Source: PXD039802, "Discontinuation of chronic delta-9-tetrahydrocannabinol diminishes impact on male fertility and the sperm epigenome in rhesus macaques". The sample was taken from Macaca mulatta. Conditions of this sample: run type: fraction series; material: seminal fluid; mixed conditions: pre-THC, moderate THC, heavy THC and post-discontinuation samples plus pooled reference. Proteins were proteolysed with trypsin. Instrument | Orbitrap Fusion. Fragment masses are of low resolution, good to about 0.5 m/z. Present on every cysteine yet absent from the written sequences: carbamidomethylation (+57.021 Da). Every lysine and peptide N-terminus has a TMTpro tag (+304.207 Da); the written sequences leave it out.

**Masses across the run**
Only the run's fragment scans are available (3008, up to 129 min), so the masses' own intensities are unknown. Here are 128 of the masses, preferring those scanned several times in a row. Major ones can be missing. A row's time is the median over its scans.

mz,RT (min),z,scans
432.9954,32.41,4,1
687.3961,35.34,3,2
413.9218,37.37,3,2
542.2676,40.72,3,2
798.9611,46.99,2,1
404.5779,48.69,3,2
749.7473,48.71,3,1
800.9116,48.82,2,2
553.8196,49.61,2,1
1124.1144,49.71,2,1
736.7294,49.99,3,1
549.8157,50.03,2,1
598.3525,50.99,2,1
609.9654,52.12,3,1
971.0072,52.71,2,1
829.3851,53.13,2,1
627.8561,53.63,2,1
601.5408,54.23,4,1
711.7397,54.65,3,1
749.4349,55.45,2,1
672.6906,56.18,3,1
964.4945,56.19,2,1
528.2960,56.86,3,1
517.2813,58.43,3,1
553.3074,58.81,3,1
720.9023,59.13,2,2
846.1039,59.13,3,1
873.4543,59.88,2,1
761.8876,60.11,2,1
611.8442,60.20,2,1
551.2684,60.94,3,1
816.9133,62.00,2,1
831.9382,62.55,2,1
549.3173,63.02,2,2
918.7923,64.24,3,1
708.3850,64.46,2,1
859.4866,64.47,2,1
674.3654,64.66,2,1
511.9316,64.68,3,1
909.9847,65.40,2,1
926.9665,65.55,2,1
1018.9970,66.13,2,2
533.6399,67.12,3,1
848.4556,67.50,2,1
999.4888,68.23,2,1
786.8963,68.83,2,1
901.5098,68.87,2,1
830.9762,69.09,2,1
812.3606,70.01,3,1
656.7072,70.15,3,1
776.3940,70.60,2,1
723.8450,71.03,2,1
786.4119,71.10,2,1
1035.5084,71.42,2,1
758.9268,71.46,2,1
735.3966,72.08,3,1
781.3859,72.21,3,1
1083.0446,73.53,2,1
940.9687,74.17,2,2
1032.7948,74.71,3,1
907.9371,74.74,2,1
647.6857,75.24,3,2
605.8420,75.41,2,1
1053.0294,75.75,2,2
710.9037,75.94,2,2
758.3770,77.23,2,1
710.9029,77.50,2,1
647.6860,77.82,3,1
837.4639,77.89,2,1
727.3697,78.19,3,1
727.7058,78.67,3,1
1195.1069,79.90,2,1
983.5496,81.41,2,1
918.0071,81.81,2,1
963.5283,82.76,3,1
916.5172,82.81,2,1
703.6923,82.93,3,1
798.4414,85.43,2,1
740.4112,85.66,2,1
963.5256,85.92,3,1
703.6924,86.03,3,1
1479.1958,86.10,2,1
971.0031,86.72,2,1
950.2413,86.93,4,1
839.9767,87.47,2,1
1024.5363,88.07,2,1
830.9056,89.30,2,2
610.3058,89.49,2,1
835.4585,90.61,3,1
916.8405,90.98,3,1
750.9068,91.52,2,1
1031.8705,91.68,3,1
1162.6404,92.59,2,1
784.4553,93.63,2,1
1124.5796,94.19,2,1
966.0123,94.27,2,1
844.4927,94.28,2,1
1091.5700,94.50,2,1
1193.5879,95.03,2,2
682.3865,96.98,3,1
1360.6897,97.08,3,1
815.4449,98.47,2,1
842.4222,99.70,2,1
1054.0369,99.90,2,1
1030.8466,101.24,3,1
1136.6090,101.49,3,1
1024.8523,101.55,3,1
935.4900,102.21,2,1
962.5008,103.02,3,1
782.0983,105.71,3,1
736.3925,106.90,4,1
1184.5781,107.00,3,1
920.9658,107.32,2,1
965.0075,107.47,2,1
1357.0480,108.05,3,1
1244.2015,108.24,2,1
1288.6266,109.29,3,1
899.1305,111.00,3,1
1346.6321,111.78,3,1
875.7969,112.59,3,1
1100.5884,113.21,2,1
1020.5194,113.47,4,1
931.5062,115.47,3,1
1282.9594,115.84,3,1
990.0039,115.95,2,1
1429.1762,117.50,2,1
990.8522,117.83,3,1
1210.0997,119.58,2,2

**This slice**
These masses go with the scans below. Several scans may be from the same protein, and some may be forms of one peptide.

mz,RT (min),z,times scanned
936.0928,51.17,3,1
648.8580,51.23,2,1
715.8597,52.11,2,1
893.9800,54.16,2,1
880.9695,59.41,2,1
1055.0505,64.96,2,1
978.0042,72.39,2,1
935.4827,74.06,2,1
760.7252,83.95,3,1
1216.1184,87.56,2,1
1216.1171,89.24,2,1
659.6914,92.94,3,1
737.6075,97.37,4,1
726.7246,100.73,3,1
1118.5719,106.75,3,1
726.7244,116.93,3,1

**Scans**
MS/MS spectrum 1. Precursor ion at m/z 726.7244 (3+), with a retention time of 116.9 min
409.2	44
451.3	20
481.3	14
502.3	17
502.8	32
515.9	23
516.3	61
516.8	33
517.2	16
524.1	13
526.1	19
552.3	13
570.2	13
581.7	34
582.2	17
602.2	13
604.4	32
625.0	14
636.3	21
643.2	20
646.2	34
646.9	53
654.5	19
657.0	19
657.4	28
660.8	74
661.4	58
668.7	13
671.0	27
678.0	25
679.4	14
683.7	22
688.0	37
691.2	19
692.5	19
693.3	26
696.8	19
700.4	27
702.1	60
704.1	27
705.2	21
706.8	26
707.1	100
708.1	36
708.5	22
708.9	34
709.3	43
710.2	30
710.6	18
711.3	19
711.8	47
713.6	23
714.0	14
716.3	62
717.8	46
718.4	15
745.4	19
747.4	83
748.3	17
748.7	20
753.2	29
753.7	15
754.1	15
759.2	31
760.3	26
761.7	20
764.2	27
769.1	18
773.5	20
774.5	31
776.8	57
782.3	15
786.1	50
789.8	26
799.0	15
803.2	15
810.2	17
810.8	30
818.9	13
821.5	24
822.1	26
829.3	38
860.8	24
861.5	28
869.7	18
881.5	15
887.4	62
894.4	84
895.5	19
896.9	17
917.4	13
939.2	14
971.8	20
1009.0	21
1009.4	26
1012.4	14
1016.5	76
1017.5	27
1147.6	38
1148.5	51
Top hit: TIVEFHMETEAQAIVR
Chance of being right: 99%
From: BPI fold-containing family B member 1 (BPIFB1, A0A5F8A3R2)
Peak assignments: b5 (894.4) | b4 (747.4) | y9 (1016.5) | y12++ (716.3) | y8 (887.4) | b6++ (516.3) | y10 (1147.6) | b8++ (646.2) | y6 (657.4) | y9 isotope (1017.5) | b12++ (860.8) | b5 isotope (895.5) | b9++ (696.8) | b4 isotope (748.3)

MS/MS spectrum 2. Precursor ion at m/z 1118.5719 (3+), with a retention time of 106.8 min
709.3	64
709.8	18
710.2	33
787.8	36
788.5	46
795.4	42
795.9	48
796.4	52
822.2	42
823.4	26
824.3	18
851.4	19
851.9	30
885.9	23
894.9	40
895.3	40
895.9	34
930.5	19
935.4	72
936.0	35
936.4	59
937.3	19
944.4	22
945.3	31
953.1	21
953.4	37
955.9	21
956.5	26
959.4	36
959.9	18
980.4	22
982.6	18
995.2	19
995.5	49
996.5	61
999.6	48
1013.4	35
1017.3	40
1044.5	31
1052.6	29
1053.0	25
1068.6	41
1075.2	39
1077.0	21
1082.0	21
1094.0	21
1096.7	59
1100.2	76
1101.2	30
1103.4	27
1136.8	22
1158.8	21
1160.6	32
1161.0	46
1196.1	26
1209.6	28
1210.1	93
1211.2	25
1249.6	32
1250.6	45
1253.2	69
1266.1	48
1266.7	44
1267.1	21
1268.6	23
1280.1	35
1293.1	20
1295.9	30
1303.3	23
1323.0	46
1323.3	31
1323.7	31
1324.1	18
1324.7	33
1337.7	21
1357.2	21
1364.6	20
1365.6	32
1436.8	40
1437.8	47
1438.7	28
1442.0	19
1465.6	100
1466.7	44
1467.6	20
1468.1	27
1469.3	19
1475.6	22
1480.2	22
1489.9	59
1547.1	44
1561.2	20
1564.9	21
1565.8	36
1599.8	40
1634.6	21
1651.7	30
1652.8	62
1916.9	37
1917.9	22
Top hit: VLYDAEISQIHQSVTDTN[Deamidated]VILSMDNSR
Chance of being right: 65%
Close rivals: VLYDAEISQIHQSVTDTNVILSMDN[Deamidated]SR (10%); VLYDAEISQIHQ[Deamidated]SVTDTNVILSMDNSR (5%)
From: Keratin, type II cytoskeletal 2 epidermal (KRT2, P35908, Homo sapiens) (or a close relative), a common contaminant, if the peptide is right
Peak assignments under the best match: b19++ (1210.1) | y8 (935.4) | y6 (709.3) | y15 (1652.8) | b24++ (1489.9) | b6 (995.5) | b18++ (1161.0) | y11 (1250.6) | b20++ (1266.7) | b25++ (1547.1) | y7 (822.2) | b4 (795.4) | b13++ (895.3) | b10 (1436.8) | y14 (1565.8) | y17++ (959.4) | y23++ (1280.1) | y12 (1365.6) | b9 (1323.7) | b21++ (1323.3) | b16++ (1052.6) | b17++ (1103.4) | y7 isotope (823.4) | b13-H2O++ (885.9) | y26++ (1475.6) | b14++ (944.4) | y24++ (1337.7) | b15++ (995.2) | b12++ (851.4)

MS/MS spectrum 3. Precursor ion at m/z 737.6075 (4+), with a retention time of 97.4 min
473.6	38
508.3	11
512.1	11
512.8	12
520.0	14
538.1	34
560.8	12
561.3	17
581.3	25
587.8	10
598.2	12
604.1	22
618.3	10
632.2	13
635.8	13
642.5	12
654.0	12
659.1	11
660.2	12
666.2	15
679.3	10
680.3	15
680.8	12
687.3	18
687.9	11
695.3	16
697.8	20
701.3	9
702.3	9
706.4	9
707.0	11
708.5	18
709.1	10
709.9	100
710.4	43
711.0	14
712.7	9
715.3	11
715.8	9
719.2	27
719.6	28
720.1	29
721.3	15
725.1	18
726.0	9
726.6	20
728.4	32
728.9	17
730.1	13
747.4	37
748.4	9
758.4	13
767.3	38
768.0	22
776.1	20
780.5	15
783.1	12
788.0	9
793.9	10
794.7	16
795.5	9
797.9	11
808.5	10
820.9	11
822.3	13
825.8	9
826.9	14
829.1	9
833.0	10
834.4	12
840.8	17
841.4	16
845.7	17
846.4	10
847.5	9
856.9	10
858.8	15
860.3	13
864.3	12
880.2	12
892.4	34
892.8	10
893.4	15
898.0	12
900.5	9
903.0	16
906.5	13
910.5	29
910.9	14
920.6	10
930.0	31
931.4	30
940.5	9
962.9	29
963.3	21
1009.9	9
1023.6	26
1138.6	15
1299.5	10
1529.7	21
Top hit: ALEEYLDEFDPCHCRPCK
Chance of being right: 99%
From: Complement component C7 (C7, A0A1D5Q0A8)
Peak assignments: y8++ (709.9) | y9++ (767.3) | b4 (747.4) | b5-H2O (892.4) | b5 (910.5) | y12++ or b13++ (962.9) | b6 (1023.6) | b10 (1529.7) | y3 (708.5) | y10++ (840.8) | b7 (1138.6) | y4 (864.3) | b3 (618.3) | b4 isotope (748.4)

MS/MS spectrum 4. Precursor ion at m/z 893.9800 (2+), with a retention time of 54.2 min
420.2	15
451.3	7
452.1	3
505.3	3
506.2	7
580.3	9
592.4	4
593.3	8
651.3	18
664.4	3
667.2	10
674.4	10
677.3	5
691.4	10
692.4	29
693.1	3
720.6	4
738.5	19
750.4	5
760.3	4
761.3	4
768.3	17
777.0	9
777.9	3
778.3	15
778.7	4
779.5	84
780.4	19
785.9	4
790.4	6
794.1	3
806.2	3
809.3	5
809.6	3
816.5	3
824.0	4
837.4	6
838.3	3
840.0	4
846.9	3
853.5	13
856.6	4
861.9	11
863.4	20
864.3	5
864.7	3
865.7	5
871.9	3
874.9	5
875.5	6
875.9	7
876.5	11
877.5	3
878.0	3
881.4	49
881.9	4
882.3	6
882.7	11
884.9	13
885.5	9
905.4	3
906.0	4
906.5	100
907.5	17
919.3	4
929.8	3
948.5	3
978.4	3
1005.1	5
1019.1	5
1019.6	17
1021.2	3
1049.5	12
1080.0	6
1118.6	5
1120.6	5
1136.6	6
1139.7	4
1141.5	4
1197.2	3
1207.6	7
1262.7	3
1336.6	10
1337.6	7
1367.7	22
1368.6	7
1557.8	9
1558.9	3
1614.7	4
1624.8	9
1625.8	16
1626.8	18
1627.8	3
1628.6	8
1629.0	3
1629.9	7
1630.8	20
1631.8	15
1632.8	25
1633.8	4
Top hit: DSCTLPASAEK
Chance of being right: 99%
From: Complement component C7 (C7, A0A1D5Q0A8)
Peak assignments: y6 (906.5) | b5 (881.4) | y10 (1367.7) | b5-H2O (863.4) | y4 (738.5) | y3 (651.3) | b4 (768.3) | y6 isotope (907.5) | y7 (1019.6) | b1 (420.2) | a5 (853.5) | p-H2O++ (884.9) | b7 (1049.5) | b10 (1336.6) | b3 (667.2) | y2 (580.3) | y1 (451.3) | b10 isotope (1337.6) | y10 isotope (1368.6) | b9 (1207.6) | b8 (1136.6) | y8 (1120.6) | b8-H2O (1118.6) | b4-H2O (750.4) | b5-H2O isotope (864.3) | y9-H2O (1262.7) | y1 isotope (452.1) | b6 (978.4)

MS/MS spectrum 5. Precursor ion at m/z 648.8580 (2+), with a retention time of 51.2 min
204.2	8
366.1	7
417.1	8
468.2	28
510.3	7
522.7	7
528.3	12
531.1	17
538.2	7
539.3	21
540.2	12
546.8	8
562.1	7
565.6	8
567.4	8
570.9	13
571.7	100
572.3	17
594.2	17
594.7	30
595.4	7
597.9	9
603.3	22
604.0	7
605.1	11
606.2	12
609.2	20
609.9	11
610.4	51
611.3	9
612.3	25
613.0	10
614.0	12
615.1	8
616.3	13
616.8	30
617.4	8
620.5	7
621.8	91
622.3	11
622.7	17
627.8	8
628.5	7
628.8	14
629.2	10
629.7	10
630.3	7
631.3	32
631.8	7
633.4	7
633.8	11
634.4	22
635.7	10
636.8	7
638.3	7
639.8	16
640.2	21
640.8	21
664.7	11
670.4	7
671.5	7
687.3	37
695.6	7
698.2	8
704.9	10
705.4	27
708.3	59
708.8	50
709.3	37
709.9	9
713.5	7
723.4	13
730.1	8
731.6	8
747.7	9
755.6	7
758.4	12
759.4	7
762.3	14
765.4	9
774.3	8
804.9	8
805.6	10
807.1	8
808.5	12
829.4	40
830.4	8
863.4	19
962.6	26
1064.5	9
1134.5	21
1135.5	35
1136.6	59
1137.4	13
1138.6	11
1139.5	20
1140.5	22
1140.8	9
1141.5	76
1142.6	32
Top hit: YAAPGVVCR
Chance of being right: 90%
From: Disintegrin and metalloproteinase domain-containing protein 20-like (LOC114679594, A0A5F8A3L0)
Peak assignments: b3 (610.4) | y8 (829.4) | y6 (687.3) | b1 (468.2) | b7 (962.6) | b2 (539.3) | b6 (863.4) | p-H2O++ (639.8) | y7 (758.4) | b3 isotope (611.3) | y8 isotope (830.4) | y7 isotope (759.4) | y6-NH3 (670.4)

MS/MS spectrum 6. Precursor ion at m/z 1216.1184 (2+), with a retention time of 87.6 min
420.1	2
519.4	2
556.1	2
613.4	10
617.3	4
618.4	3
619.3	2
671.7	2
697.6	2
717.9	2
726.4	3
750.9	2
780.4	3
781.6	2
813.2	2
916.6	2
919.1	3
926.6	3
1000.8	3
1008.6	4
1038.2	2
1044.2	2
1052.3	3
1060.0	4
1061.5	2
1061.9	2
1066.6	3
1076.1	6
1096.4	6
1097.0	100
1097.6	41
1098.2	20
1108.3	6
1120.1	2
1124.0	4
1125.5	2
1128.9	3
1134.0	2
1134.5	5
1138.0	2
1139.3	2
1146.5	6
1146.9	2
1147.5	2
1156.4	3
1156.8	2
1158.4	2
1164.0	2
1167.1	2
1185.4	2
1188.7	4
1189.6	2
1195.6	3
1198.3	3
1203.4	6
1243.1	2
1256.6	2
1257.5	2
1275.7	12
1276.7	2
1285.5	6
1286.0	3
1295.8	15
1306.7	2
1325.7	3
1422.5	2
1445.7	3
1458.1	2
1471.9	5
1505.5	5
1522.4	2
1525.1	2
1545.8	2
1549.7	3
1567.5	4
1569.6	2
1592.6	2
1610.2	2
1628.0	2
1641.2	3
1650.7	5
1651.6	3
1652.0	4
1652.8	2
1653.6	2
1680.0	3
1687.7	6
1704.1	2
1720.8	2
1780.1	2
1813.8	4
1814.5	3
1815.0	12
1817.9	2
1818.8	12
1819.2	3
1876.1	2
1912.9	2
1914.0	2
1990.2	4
Top hit: N[Deamidated]VVYTCNEGYSLIGNPVAR
Chance of being right: 95%
From: Complement component C7 (C7, A0A1D5Q0A8)
Peak assignments: y12 (1275.7) | b13 (1818.8) | y6 (613.4) | b8 (1285.5) | y11 (1146.5) | b12-H2O (1687.7) | y15 (1650.7) | b10 (1505.5) | y16 (1813.8) | y15 isotope (1651.6) | y9 (926.6) | b7 (1156.4) | y7 (726.4) | y14 (1549.7) | b2 (519.4) | b11 (1592.6) | y17 (1912.9) | y12 isotope (1276.7) | y17 isotope (1914.0)

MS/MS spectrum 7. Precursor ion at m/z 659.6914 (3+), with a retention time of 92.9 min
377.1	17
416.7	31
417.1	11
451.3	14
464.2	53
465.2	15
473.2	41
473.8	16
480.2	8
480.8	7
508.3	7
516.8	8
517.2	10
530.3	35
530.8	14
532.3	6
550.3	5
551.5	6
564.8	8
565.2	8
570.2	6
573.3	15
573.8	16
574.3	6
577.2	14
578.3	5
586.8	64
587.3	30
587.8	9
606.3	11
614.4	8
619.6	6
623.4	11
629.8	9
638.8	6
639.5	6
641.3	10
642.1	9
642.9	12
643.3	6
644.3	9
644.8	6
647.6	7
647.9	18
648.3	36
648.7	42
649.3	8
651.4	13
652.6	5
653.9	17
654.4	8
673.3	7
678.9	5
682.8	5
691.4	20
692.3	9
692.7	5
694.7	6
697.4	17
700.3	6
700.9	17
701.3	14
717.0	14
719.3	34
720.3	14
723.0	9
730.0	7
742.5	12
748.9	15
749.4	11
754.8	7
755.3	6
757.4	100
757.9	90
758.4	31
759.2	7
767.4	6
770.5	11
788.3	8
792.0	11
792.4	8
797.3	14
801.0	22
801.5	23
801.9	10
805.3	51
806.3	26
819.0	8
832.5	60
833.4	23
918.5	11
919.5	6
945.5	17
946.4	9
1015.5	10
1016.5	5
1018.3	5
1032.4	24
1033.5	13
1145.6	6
Top hit: GDELILNLNNISSDR
Chance of being right: 99%
From: BPI fold-containing family B member 1 (BPIFB1, A0A5F8A3R2)
Peak assignments: b11++ (757.4) | b8++ (586.8) | b5 (832.5) | y4 (464.2) | y7 (805.3) | b7++ (530.3) | b4 (719.3) | y7 isotope (806.3) | y9 (1032.4) | b5 isotope (833.4) | b12++ (801.0) | y6 or a4 (691.4) | b6 (945.5) | b10++ (700.9) | p-H2O+++ (653.9) | y3 (377.1) | y10++ (573.8) | y4 isotope (465.2) | y5 (577.2) | b4 isotope (720.3) | y9 isotope (1033.5) | y8 (918.5) | b3 (606.3) | y9-NH3 (1015.5) | y9++ (517.2) | b6 isotope (946.4) | y11++ (629.8) | b9++ (644.3) | y6-H2O (673.3) | y8 isotope (919.5) | y10 (1145.6) | y9-NH3 isotope (1016.5)

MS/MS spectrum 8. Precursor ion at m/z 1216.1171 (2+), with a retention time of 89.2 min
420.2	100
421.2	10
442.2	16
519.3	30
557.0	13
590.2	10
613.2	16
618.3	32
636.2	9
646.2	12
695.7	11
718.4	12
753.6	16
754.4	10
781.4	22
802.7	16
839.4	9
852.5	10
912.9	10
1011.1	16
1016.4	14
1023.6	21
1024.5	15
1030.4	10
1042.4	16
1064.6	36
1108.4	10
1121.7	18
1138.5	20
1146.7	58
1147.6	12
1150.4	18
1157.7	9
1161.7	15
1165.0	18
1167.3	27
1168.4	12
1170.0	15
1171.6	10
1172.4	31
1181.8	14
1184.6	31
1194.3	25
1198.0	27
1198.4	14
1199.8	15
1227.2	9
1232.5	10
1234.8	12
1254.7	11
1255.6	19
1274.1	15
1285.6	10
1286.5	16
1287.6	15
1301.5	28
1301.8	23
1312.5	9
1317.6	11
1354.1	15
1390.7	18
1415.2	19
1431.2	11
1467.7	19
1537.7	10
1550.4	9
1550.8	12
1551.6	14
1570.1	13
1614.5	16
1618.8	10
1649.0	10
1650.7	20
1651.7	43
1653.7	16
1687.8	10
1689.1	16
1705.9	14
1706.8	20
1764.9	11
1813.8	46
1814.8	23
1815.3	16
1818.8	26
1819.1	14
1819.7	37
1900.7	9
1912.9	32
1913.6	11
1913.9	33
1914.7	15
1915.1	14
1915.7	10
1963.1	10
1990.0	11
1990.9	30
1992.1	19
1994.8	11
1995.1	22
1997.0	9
The same precursor as scan 6, but 2 min later. Shared peaks include that scan's b2, b8, b13, y6, y11, y15, y16 and y17.
Top hit: N[Deamidated]VVYTCNEGYSLIGNPVAR
Chance of being right: 99%
From: Complement component C7 (C7, A0A1D5Q0A8)
Peak assignments: b1 (420.2) | y11 (1146.7) | y16 (1813.8) | y17 (1912.9) | b3 (618.3) | b2 (519.3) | b13 (1818.8) | y16 isotope (1814.8) | b4 (781.4) | b7-H2O (1138.5) | y15 (1650.7) | b6 (1042.4) | y4 (442.2) | y6 (613.2) | b12 (1705.9) | y11 isotope (1147.6) | b15 (1990.0) | b12-H2O (1687.8) | b8 (1285.6) | b1 isotope (421.2) | y8 (839.4)

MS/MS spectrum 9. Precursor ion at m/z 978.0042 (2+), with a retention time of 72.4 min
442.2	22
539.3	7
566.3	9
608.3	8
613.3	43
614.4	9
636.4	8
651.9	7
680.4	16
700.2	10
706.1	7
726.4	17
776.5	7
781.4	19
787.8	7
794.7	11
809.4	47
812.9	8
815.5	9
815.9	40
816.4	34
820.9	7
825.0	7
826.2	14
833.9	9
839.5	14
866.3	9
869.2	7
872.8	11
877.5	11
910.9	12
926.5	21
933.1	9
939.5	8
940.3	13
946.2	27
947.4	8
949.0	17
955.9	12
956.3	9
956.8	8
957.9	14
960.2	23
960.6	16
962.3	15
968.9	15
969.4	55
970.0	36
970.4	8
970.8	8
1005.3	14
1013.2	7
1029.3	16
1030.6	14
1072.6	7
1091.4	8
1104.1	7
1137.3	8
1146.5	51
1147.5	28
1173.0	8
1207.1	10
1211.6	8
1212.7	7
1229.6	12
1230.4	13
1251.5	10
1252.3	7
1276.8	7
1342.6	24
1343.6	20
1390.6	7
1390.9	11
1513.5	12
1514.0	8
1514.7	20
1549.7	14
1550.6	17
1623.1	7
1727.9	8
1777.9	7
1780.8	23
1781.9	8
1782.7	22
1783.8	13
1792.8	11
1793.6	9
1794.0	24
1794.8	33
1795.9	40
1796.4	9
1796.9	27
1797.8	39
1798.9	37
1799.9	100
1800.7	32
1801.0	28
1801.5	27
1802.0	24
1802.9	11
Against scan 8, the neutral mass is about 476.23 Da lighter. Shared peaks include scan 8's y4, y6, y8 and y11. Moved by the same mass: that scan's b6 to 566.3 (b2 here), b8 to 809.4 (b4 here), b12 to 1229.6 (b8 here), b13 to 1342.6 (b9 here), b15 to 1513.5 (b11 here).
Top hit: TCNEGYSLIGNPVAR
Chance of being right: 99%
From: Complement component C7 (C7, A0A1D5Q0A8)
Peak assignments: p-H2O++ (969.4) | y11 (1146.5) | b4 (809.4) | y6 (613.3) | y11 isotope (1147.5) | b9 (1342.6) | b14 (1780.8) | y4 (442.2) | y9 (926.5) | b9 isotope (1343.6) | a4 (781.4) | y14 isotope (1550.6) | y7 (726.4) | b6 (1029.3) | b3 (680.4) | y8 (839.5) | y14 (1549.7) | b8 (1229.6) | b11 (1513.5) | b2 (566.3) | y6 isotope (614.4) | b5 (866.3) | b14 isotope (1781.9) | b8-H2O (1211.6) | y10-NH3 (1072.6) | b8-H2O isotope (1212.7) | y5-NH3 (539.3)

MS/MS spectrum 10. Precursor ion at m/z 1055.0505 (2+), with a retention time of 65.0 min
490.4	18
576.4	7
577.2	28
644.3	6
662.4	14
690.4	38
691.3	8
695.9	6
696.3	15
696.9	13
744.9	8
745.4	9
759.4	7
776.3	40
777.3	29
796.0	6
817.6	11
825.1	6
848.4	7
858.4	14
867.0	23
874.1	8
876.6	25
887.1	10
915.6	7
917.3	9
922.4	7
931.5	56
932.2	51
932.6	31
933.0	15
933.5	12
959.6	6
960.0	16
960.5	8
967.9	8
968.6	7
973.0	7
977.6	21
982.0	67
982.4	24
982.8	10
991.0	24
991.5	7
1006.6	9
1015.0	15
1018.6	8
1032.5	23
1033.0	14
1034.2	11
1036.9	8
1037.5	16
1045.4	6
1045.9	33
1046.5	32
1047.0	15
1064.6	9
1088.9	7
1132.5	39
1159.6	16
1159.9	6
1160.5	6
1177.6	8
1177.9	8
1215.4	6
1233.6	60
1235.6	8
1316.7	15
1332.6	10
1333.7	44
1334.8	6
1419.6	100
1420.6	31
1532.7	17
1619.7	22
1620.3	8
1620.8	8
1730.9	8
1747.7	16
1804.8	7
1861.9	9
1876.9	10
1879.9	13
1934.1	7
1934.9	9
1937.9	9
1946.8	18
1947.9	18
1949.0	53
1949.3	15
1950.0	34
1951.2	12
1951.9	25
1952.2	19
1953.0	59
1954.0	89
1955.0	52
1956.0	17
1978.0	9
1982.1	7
Top hit: GQSISVTSIRPCAAETQ
Chance of being right: 99%
From: Complement component C7 (C7, A0A1D5Q0A8)
Peak assignments: y13 (1419.6) | b16++ (982.0) | y11 (1233.6) | b15++ (931.5) | y8 (932.2) | b10 (1333.7) | y7 (776.3) | y10 (1132.5) | b4 (690.4) | p-H2O++ (1045.9) | y13 isotope (1420.6) | b3 (577.2) | b6 (876.6) | b14++ (867.0) | y15 (1619.7) | b7 (977.6) | b2 (490.4) | y14 (1532.7) | y16 (1747.7) | b9-H2O (1159.6) | b10-NH3 (1316.7) | b6-H2O (858.4) | a4 (662.4) | y12 (1332.6) | b15 (1861.9) | b8 (1064.6) | y16-NH3 (1730.9) | b4 isotope (691.3) | b9 (1177.6) | b7-NH3 (960.5) | y8-NH3 (915.6) | a6 (848.4) | y11-H2O (1215.4) | b7-H2O (959.6) | y9 (1045.4) | b10 isotope (1334.8) | b12++ (796.0)

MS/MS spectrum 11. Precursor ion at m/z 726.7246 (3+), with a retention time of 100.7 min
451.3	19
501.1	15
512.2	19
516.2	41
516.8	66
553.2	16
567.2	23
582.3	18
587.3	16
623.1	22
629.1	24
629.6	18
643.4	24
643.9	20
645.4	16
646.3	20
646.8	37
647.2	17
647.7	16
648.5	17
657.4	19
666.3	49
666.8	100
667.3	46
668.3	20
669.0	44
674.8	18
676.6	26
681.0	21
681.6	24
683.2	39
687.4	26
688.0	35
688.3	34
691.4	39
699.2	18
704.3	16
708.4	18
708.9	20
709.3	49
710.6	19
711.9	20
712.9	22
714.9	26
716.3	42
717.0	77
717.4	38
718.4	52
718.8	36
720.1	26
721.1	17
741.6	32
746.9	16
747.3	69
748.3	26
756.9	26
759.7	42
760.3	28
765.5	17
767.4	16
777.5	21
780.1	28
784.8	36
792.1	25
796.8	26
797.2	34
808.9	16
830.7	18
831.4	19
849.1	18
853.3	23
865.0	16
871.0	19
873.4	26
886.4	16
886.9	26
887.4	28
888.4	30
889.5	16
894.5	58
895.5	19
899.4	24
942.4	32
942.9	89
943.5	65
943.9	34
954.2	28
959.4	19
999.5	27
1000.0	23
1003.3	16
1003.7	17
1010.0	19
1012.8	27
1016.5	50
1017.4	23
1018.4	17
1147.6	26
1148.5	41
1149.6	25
Same precursor as scan 1, but 16 min earlier. The peaks in common include that scan's b4, b5, b6++, y6, y9, y10 and y12++.
Top hit: TIVEFHMETEAQAIVR
Chance of being right: 90%
From: BPI fold-containing family B member 1 (BPIFB1, A0A5F8A3R2)
Peak assignments: b4 (747.3) | b5 (894.5) | y9 (1016.5) | y12++ (716.3) | b6++ (516.2) | b8++ (646.8) | b11++ (797.2) | b4 isotope (748.3) | y15++ (886.9) | y10 (1147.6) | y9 isotope (1017.4) | b5 isotope (895.5) | y6 (657.4)

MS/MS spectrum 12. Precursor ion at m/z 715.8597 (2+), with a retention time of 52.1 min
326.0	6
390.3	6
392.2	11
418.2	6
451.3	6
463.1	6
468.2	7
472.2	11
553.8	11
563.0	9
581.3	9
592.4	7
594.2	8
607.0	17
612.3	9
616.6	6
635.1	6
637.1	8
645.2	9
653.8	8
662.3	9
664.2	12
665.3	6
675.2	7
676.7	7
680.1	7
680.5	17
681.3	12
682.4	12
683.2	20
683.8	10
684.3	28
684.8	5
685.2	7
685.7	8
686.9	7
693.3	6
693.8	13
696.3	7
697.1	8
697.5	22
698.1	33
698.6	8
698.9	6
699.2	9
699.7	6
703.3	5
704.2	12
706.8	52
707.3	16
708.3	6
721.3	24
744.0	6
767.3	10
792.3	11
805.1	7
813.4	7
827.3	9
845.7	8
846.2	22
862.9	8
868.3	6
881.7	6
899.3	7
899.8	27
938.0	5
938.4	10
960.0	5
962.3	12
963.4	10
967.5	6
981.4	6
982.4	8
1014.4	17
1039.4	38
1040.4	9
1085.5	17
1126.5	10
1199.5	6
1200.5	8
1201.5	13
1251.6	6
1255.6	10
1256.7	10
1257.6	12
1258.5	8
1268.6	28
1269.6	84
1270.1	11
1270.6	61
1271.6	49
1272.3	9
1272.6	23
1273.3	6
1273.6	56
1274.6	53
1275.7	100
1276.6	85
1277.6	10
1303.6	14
Top hit: SGGGFGGGGFGGGR
Chance of being right: 90%
From: Keratin, type II cytoskeletal 2 epidermal (KRT2, P35908, Homo sapiens) (or a close relative), a common contaminant
Peak assignments: p-H2O++ (706.8) | y13 (1039.4) | y9 (721.3) | y7 (607.0) | b10 (1085.5) | a5 (682.4) | y8 (664.2) | y9-NH3 (704.2) | b1 (392.2) | b6 (767.3) | b9 (938.4) | y13 isotope (1040.4) | y12 (982.4) | y11++ (463.1) | y10 (868.3) | y8 isotope (665.3) | b12 (1199.5) | y9-H2O (703.3)

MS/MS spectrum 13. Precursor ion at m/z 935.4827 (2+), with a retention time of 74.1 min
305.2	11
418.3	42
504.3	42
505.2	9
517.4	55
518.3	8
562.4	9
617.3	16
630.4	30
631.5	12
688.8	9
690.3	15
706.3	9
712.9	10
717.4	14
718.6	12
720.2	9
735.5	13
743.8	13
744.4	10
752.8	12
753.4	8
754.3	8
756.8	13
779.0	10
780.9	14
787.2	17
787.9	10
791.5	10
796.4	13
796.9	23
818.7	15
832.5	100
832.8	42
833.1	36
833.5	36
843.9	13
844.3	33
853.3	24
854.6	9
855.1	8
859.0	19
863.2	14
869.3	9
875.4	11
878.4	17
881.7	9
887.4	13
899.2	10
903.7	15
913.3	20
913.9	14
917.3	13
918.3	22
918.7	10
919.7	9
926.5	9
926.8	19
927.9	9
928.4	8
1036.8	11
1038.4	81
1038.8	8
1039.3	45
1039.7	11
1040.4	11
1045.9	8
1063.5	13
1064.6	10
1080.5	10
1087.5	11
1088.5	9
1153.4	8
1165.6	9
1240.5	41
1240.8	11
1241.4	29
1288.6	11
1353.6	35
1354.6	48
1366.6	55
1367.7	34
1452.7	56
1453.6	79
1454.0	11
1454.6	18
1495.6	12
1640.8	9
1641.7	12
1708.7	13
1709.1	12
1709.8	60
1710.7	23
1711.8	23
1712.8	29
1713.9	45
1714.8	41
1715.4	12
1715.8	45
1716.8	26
Top hit: LVLSDCATSDESLR
Chance of being right: 99%
From: BPI fold-containing family B member 1 (BPIFB1, A0A5F8A3R2)
Peak assignments: b5 (832.5) | y9 (1038.4) | y13 (1452.7) | b2 (517.4) | b10 (1366.6) | y4 (504.3) | b1 (418.3) | y11 (1240.5) | y12 (1353.6) | b10 isotope (1367.7) | b3 (630.4) | y8 (878.4) | b4 (717.4) | b7 (1063.5) | b11 (1495.6) | b3 isotope (631.5) | b7 isotope (1064.6) | y6 (706.3) | y4 isotope (505.2) | p-H2O++ (926.5) | b2 isotope (518.3) | y10 (1153.4)

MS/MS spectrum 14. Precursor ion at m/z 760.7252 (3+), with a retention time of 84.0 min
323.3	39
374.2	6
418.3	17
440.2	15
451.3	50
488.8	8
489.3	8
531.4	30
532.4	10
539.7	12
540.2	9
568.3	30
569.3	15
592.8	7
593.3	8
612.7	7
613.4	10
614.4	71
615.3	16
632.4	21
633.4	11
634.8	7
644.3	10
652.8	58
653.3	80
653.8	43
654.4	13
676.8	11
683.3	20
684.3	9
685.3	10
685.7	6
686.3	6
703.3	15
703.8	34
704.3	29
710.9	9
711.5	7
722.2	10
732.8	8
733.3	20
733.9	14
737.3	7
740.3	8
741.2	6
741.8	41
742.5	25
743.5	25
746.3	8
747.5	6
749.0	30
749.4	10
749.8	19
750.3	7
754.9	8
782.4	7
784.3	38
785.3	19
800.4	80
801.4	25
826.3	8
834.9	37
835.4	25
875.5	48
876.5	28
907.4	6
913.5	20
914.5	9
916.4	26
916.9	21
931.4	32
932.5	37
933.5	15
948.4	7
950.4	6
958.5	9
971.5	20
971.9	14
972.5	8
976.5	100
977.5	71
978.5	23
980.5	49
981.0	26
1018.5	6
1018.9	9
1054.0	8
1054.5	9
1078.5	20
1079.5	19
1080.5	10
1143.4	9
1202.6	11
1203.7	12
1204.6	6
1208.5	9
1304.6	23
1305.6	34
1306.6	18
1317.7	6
Top hit: ILTQDTPEFFTDQGHAR
Chance of being right: 99%
From: BPI fold-containing family B member 1 (BPIFB1, A0A5F8A3R2)
Peak assignments: b6 (976.5) | y11++ (653.3) | b3-H2O (614.4) | b6 isotope (977.5) | b5 or y15++ (875.5) | y7 (784.3) | y12++ (703.8) | y8 (931.4) | b2 (531.4) | y5 (568.3) | b10++ (749.0) | b4-H2O (742.5) | y11 (1304.6) | b3 (632.4) | y6 (683.3) | y9 (1078.5) | y7 isotope (785.3) | b1 (418.3) | b3-H2O isotope (615.3) | y4 (440.2) | y9++ (539.7) | b8 (1202.6) | b3 isotope (633.4) | b2 isotope (532.4) | b6-H2O (958.5) | y6 isotope (684.3) | p-H2O+++ (754.9) | b16++ (1054.0) | b8-H2O++ (592.8) | b15++ (1018.5)

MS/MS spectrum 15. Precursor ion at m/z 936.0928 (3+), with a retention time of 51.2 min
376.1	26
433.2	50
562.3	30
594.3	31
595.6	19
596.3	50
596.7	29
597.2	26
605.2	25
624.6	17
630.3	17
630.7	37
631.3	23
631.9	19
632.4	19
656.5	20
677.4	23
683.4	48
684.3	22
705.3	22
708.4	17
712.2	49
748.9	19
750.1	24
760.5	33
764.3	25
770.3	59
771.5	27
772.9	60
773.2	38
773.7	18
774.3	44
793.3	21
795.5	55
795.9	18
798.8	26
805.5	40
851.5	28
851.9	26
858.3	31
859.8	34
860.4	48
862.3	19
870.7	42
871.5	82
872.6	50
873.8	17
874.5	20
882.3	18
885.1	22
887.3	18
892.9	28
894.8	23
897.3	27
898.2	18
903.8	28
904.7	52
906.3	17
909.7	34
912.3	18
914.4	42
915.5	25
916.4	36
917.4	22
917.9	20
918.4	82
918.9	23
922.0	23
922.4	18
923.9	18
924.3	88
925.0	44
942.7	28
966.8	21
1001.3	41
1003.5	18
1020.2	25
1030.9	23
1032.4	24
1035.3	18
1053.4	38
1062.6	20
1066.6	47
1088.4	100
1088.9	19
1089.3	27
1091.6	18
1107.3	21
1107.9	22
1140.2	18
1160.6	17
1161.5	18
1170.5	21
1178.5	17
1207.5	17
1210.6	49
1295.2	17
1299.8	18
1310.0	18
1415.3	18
Top hit: AAFGGSGGR[Deamidated]GSSSGGGYSSGSSSYGSGGR
Chance of being right: 90%
From: Keratin, type II cytoskeletal 2 epidermal (KRT2, P35908, Homo sapiens) (or a close relative), a common contaminant
Peak assignments: y12 (1088.4) | y8 (770.3) | b6 (795.5) | y6 (596.3) | y5 (433.2) | b11 (1210.6) | y16++ (712.2) | y7 (683.4) | b9 (1066.6) | y10 (914.4) | y20++ (870.7) | y11 (1001.3) | b17++ (859.8) | b3 (594.3) | b10++ (562.3) | y8 isotope (771.5) | y4 (376.1) | y18++ (798.8) | y10 isotope (915.5) | b15++ (750.1) | y7 isotope (684.3) | y26++ (1107.3) | b22++ (1062.6) | b5 (708.4)

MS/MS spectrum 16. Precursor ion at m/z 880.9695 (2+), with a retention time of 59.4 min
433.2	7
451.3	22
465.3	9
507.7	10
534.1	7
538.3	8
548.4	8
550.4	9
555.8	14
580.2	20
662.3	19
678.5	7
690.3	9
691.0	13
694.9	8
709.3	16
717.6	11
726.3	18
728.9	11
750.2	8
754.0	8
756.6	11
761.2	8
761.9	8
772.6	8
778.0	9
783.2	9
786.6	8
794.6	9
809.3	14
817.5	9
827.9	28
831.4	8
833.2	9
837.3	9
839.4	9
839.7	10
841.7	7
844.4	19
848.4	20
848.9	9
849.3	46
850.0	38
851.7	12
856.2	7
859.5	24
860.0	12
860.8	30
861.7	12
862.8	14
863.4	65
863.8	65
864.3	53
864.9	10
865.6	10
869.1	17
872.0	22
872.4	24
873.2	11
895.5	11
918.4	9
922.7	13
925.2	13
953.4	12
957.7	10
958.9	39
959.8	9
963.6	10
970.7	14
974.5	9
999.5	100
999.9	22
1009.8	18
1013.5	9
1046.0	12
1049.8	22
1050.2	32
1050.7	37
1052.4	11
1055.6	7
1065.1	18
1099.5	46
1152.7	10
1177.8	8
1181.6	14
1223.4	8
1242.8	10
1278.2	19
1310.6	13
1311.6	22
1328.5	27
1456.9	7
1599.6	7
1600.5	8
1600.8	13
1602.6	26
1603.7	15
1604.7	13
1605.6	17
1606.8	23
Top hit: QNDFGSVEEK
Chance of being right: 99%
From: Complement component C7 (C7, A0A1D5Q0A8)
Peak assignments: y7 (1099.5) | b5-NH3 (849.3) | y9 (1328.5) | p-H2O++ (872.0) | y9-NH3 (1311.6) | y1 (451.3) | b5-H2O (848.4) | y2 (580.2) | b3 (662.3) | y3 (709.3) | b4 (809.3) | b8 (1181.6) | b9 (1310.6) | b6 (953.4) | y5 (895.5) | b7 (1052.4) | y7++ (550.4)

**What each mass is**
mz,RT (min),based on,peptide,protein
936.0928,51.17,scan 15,AAFGGSGGR[Deamidated]GSSSGGGYSSGSSSYGSGGR,"KRT2 of Homo sapiens (or a close relative), a contaminant"
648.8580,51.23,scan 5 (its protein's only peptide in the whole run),YAAPGVVCR,Disintegrin and metalloproteinase domain-containing protein 20-like (A0A5F8A3L0) (rests on one peptide)
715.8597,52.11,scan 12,SGGGFGGGGFGGGR,"KRT2 of Homo sapiens (or a close relative), a contaminant"
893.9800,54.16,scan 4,DSCTLPASAEK,Complement component C7 (A0A1D5Q0A8)
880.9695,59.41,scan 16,QNDFGSVEEK,Complement component C7 (A0A1D5Q0A8)
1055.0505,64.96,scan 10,GQSISVTSIRPCAAETQ,Complement component C7 (A0A1D5Q0A8)
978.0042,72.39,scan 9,TCNEGYSLIGNPVAR,Complement component C7 (A0A1D5Q0A8)
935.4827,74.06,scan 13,LVLSDCATSDESLR,BPIFB1
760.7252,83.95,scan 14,ILTQDTPEFFTDQGHAR,BPIFB1
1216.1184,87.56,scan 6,N[Deamidated]VVYTCNEGYSLIGNPVAR,Complement component C7 (A0A1D5Q0A8)
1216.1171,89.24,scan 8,N[Deamidated]VVYTCNEGYSLIGNPVAR,Complement component C7 (A0A1D5Q0A8)
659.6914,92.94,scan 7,GDELILNLNNISSDR,BPIFB1
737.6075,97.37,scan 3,ALEEYLDEFDPCHCRPCK,Complement component C7 (A0A1D5Q0A8)
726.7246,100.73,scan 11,TIVEFHMETEAQAIVR,BPIFB1
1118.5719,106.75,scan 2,VLYDAEISQIHQSVTDTN[Deamidated]VILSMDNSR (uncertain),"KRT2 of Homo sapiens (or a close relative), a contaminant, if the peptide is right"
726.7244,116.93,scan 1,TIVEFHMETEAQAIVR,BPIFB1

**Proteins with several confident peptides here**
- Scans 1, 7, 11, 13 and 14: 4 peptides of BPI fold-containing family B member 1 (BPIFB1, A0A5F8A3R2). These scans cover residues 174-189, 200-213, 387-403 and 439-453 of its 531 residues.
- Scans 3, 4, 6, 8, 9, 10 and 16: 6 peptides of Complement component C7 (C7, A0A1D5Q0A8). These scans cover residues 338-347, 456-473, 606-624, 773-783 and 839-855 of its 855 residues.
- Scans 12 and 15: 2 peptides of Keratin, type II cytoskeletal 2 epidermal (KRT2, P35908, Homo sapiens), a common contaminant. These scans cover residues 109-122 and 516-544 of its 639 residues. Scan 2 may belong here too.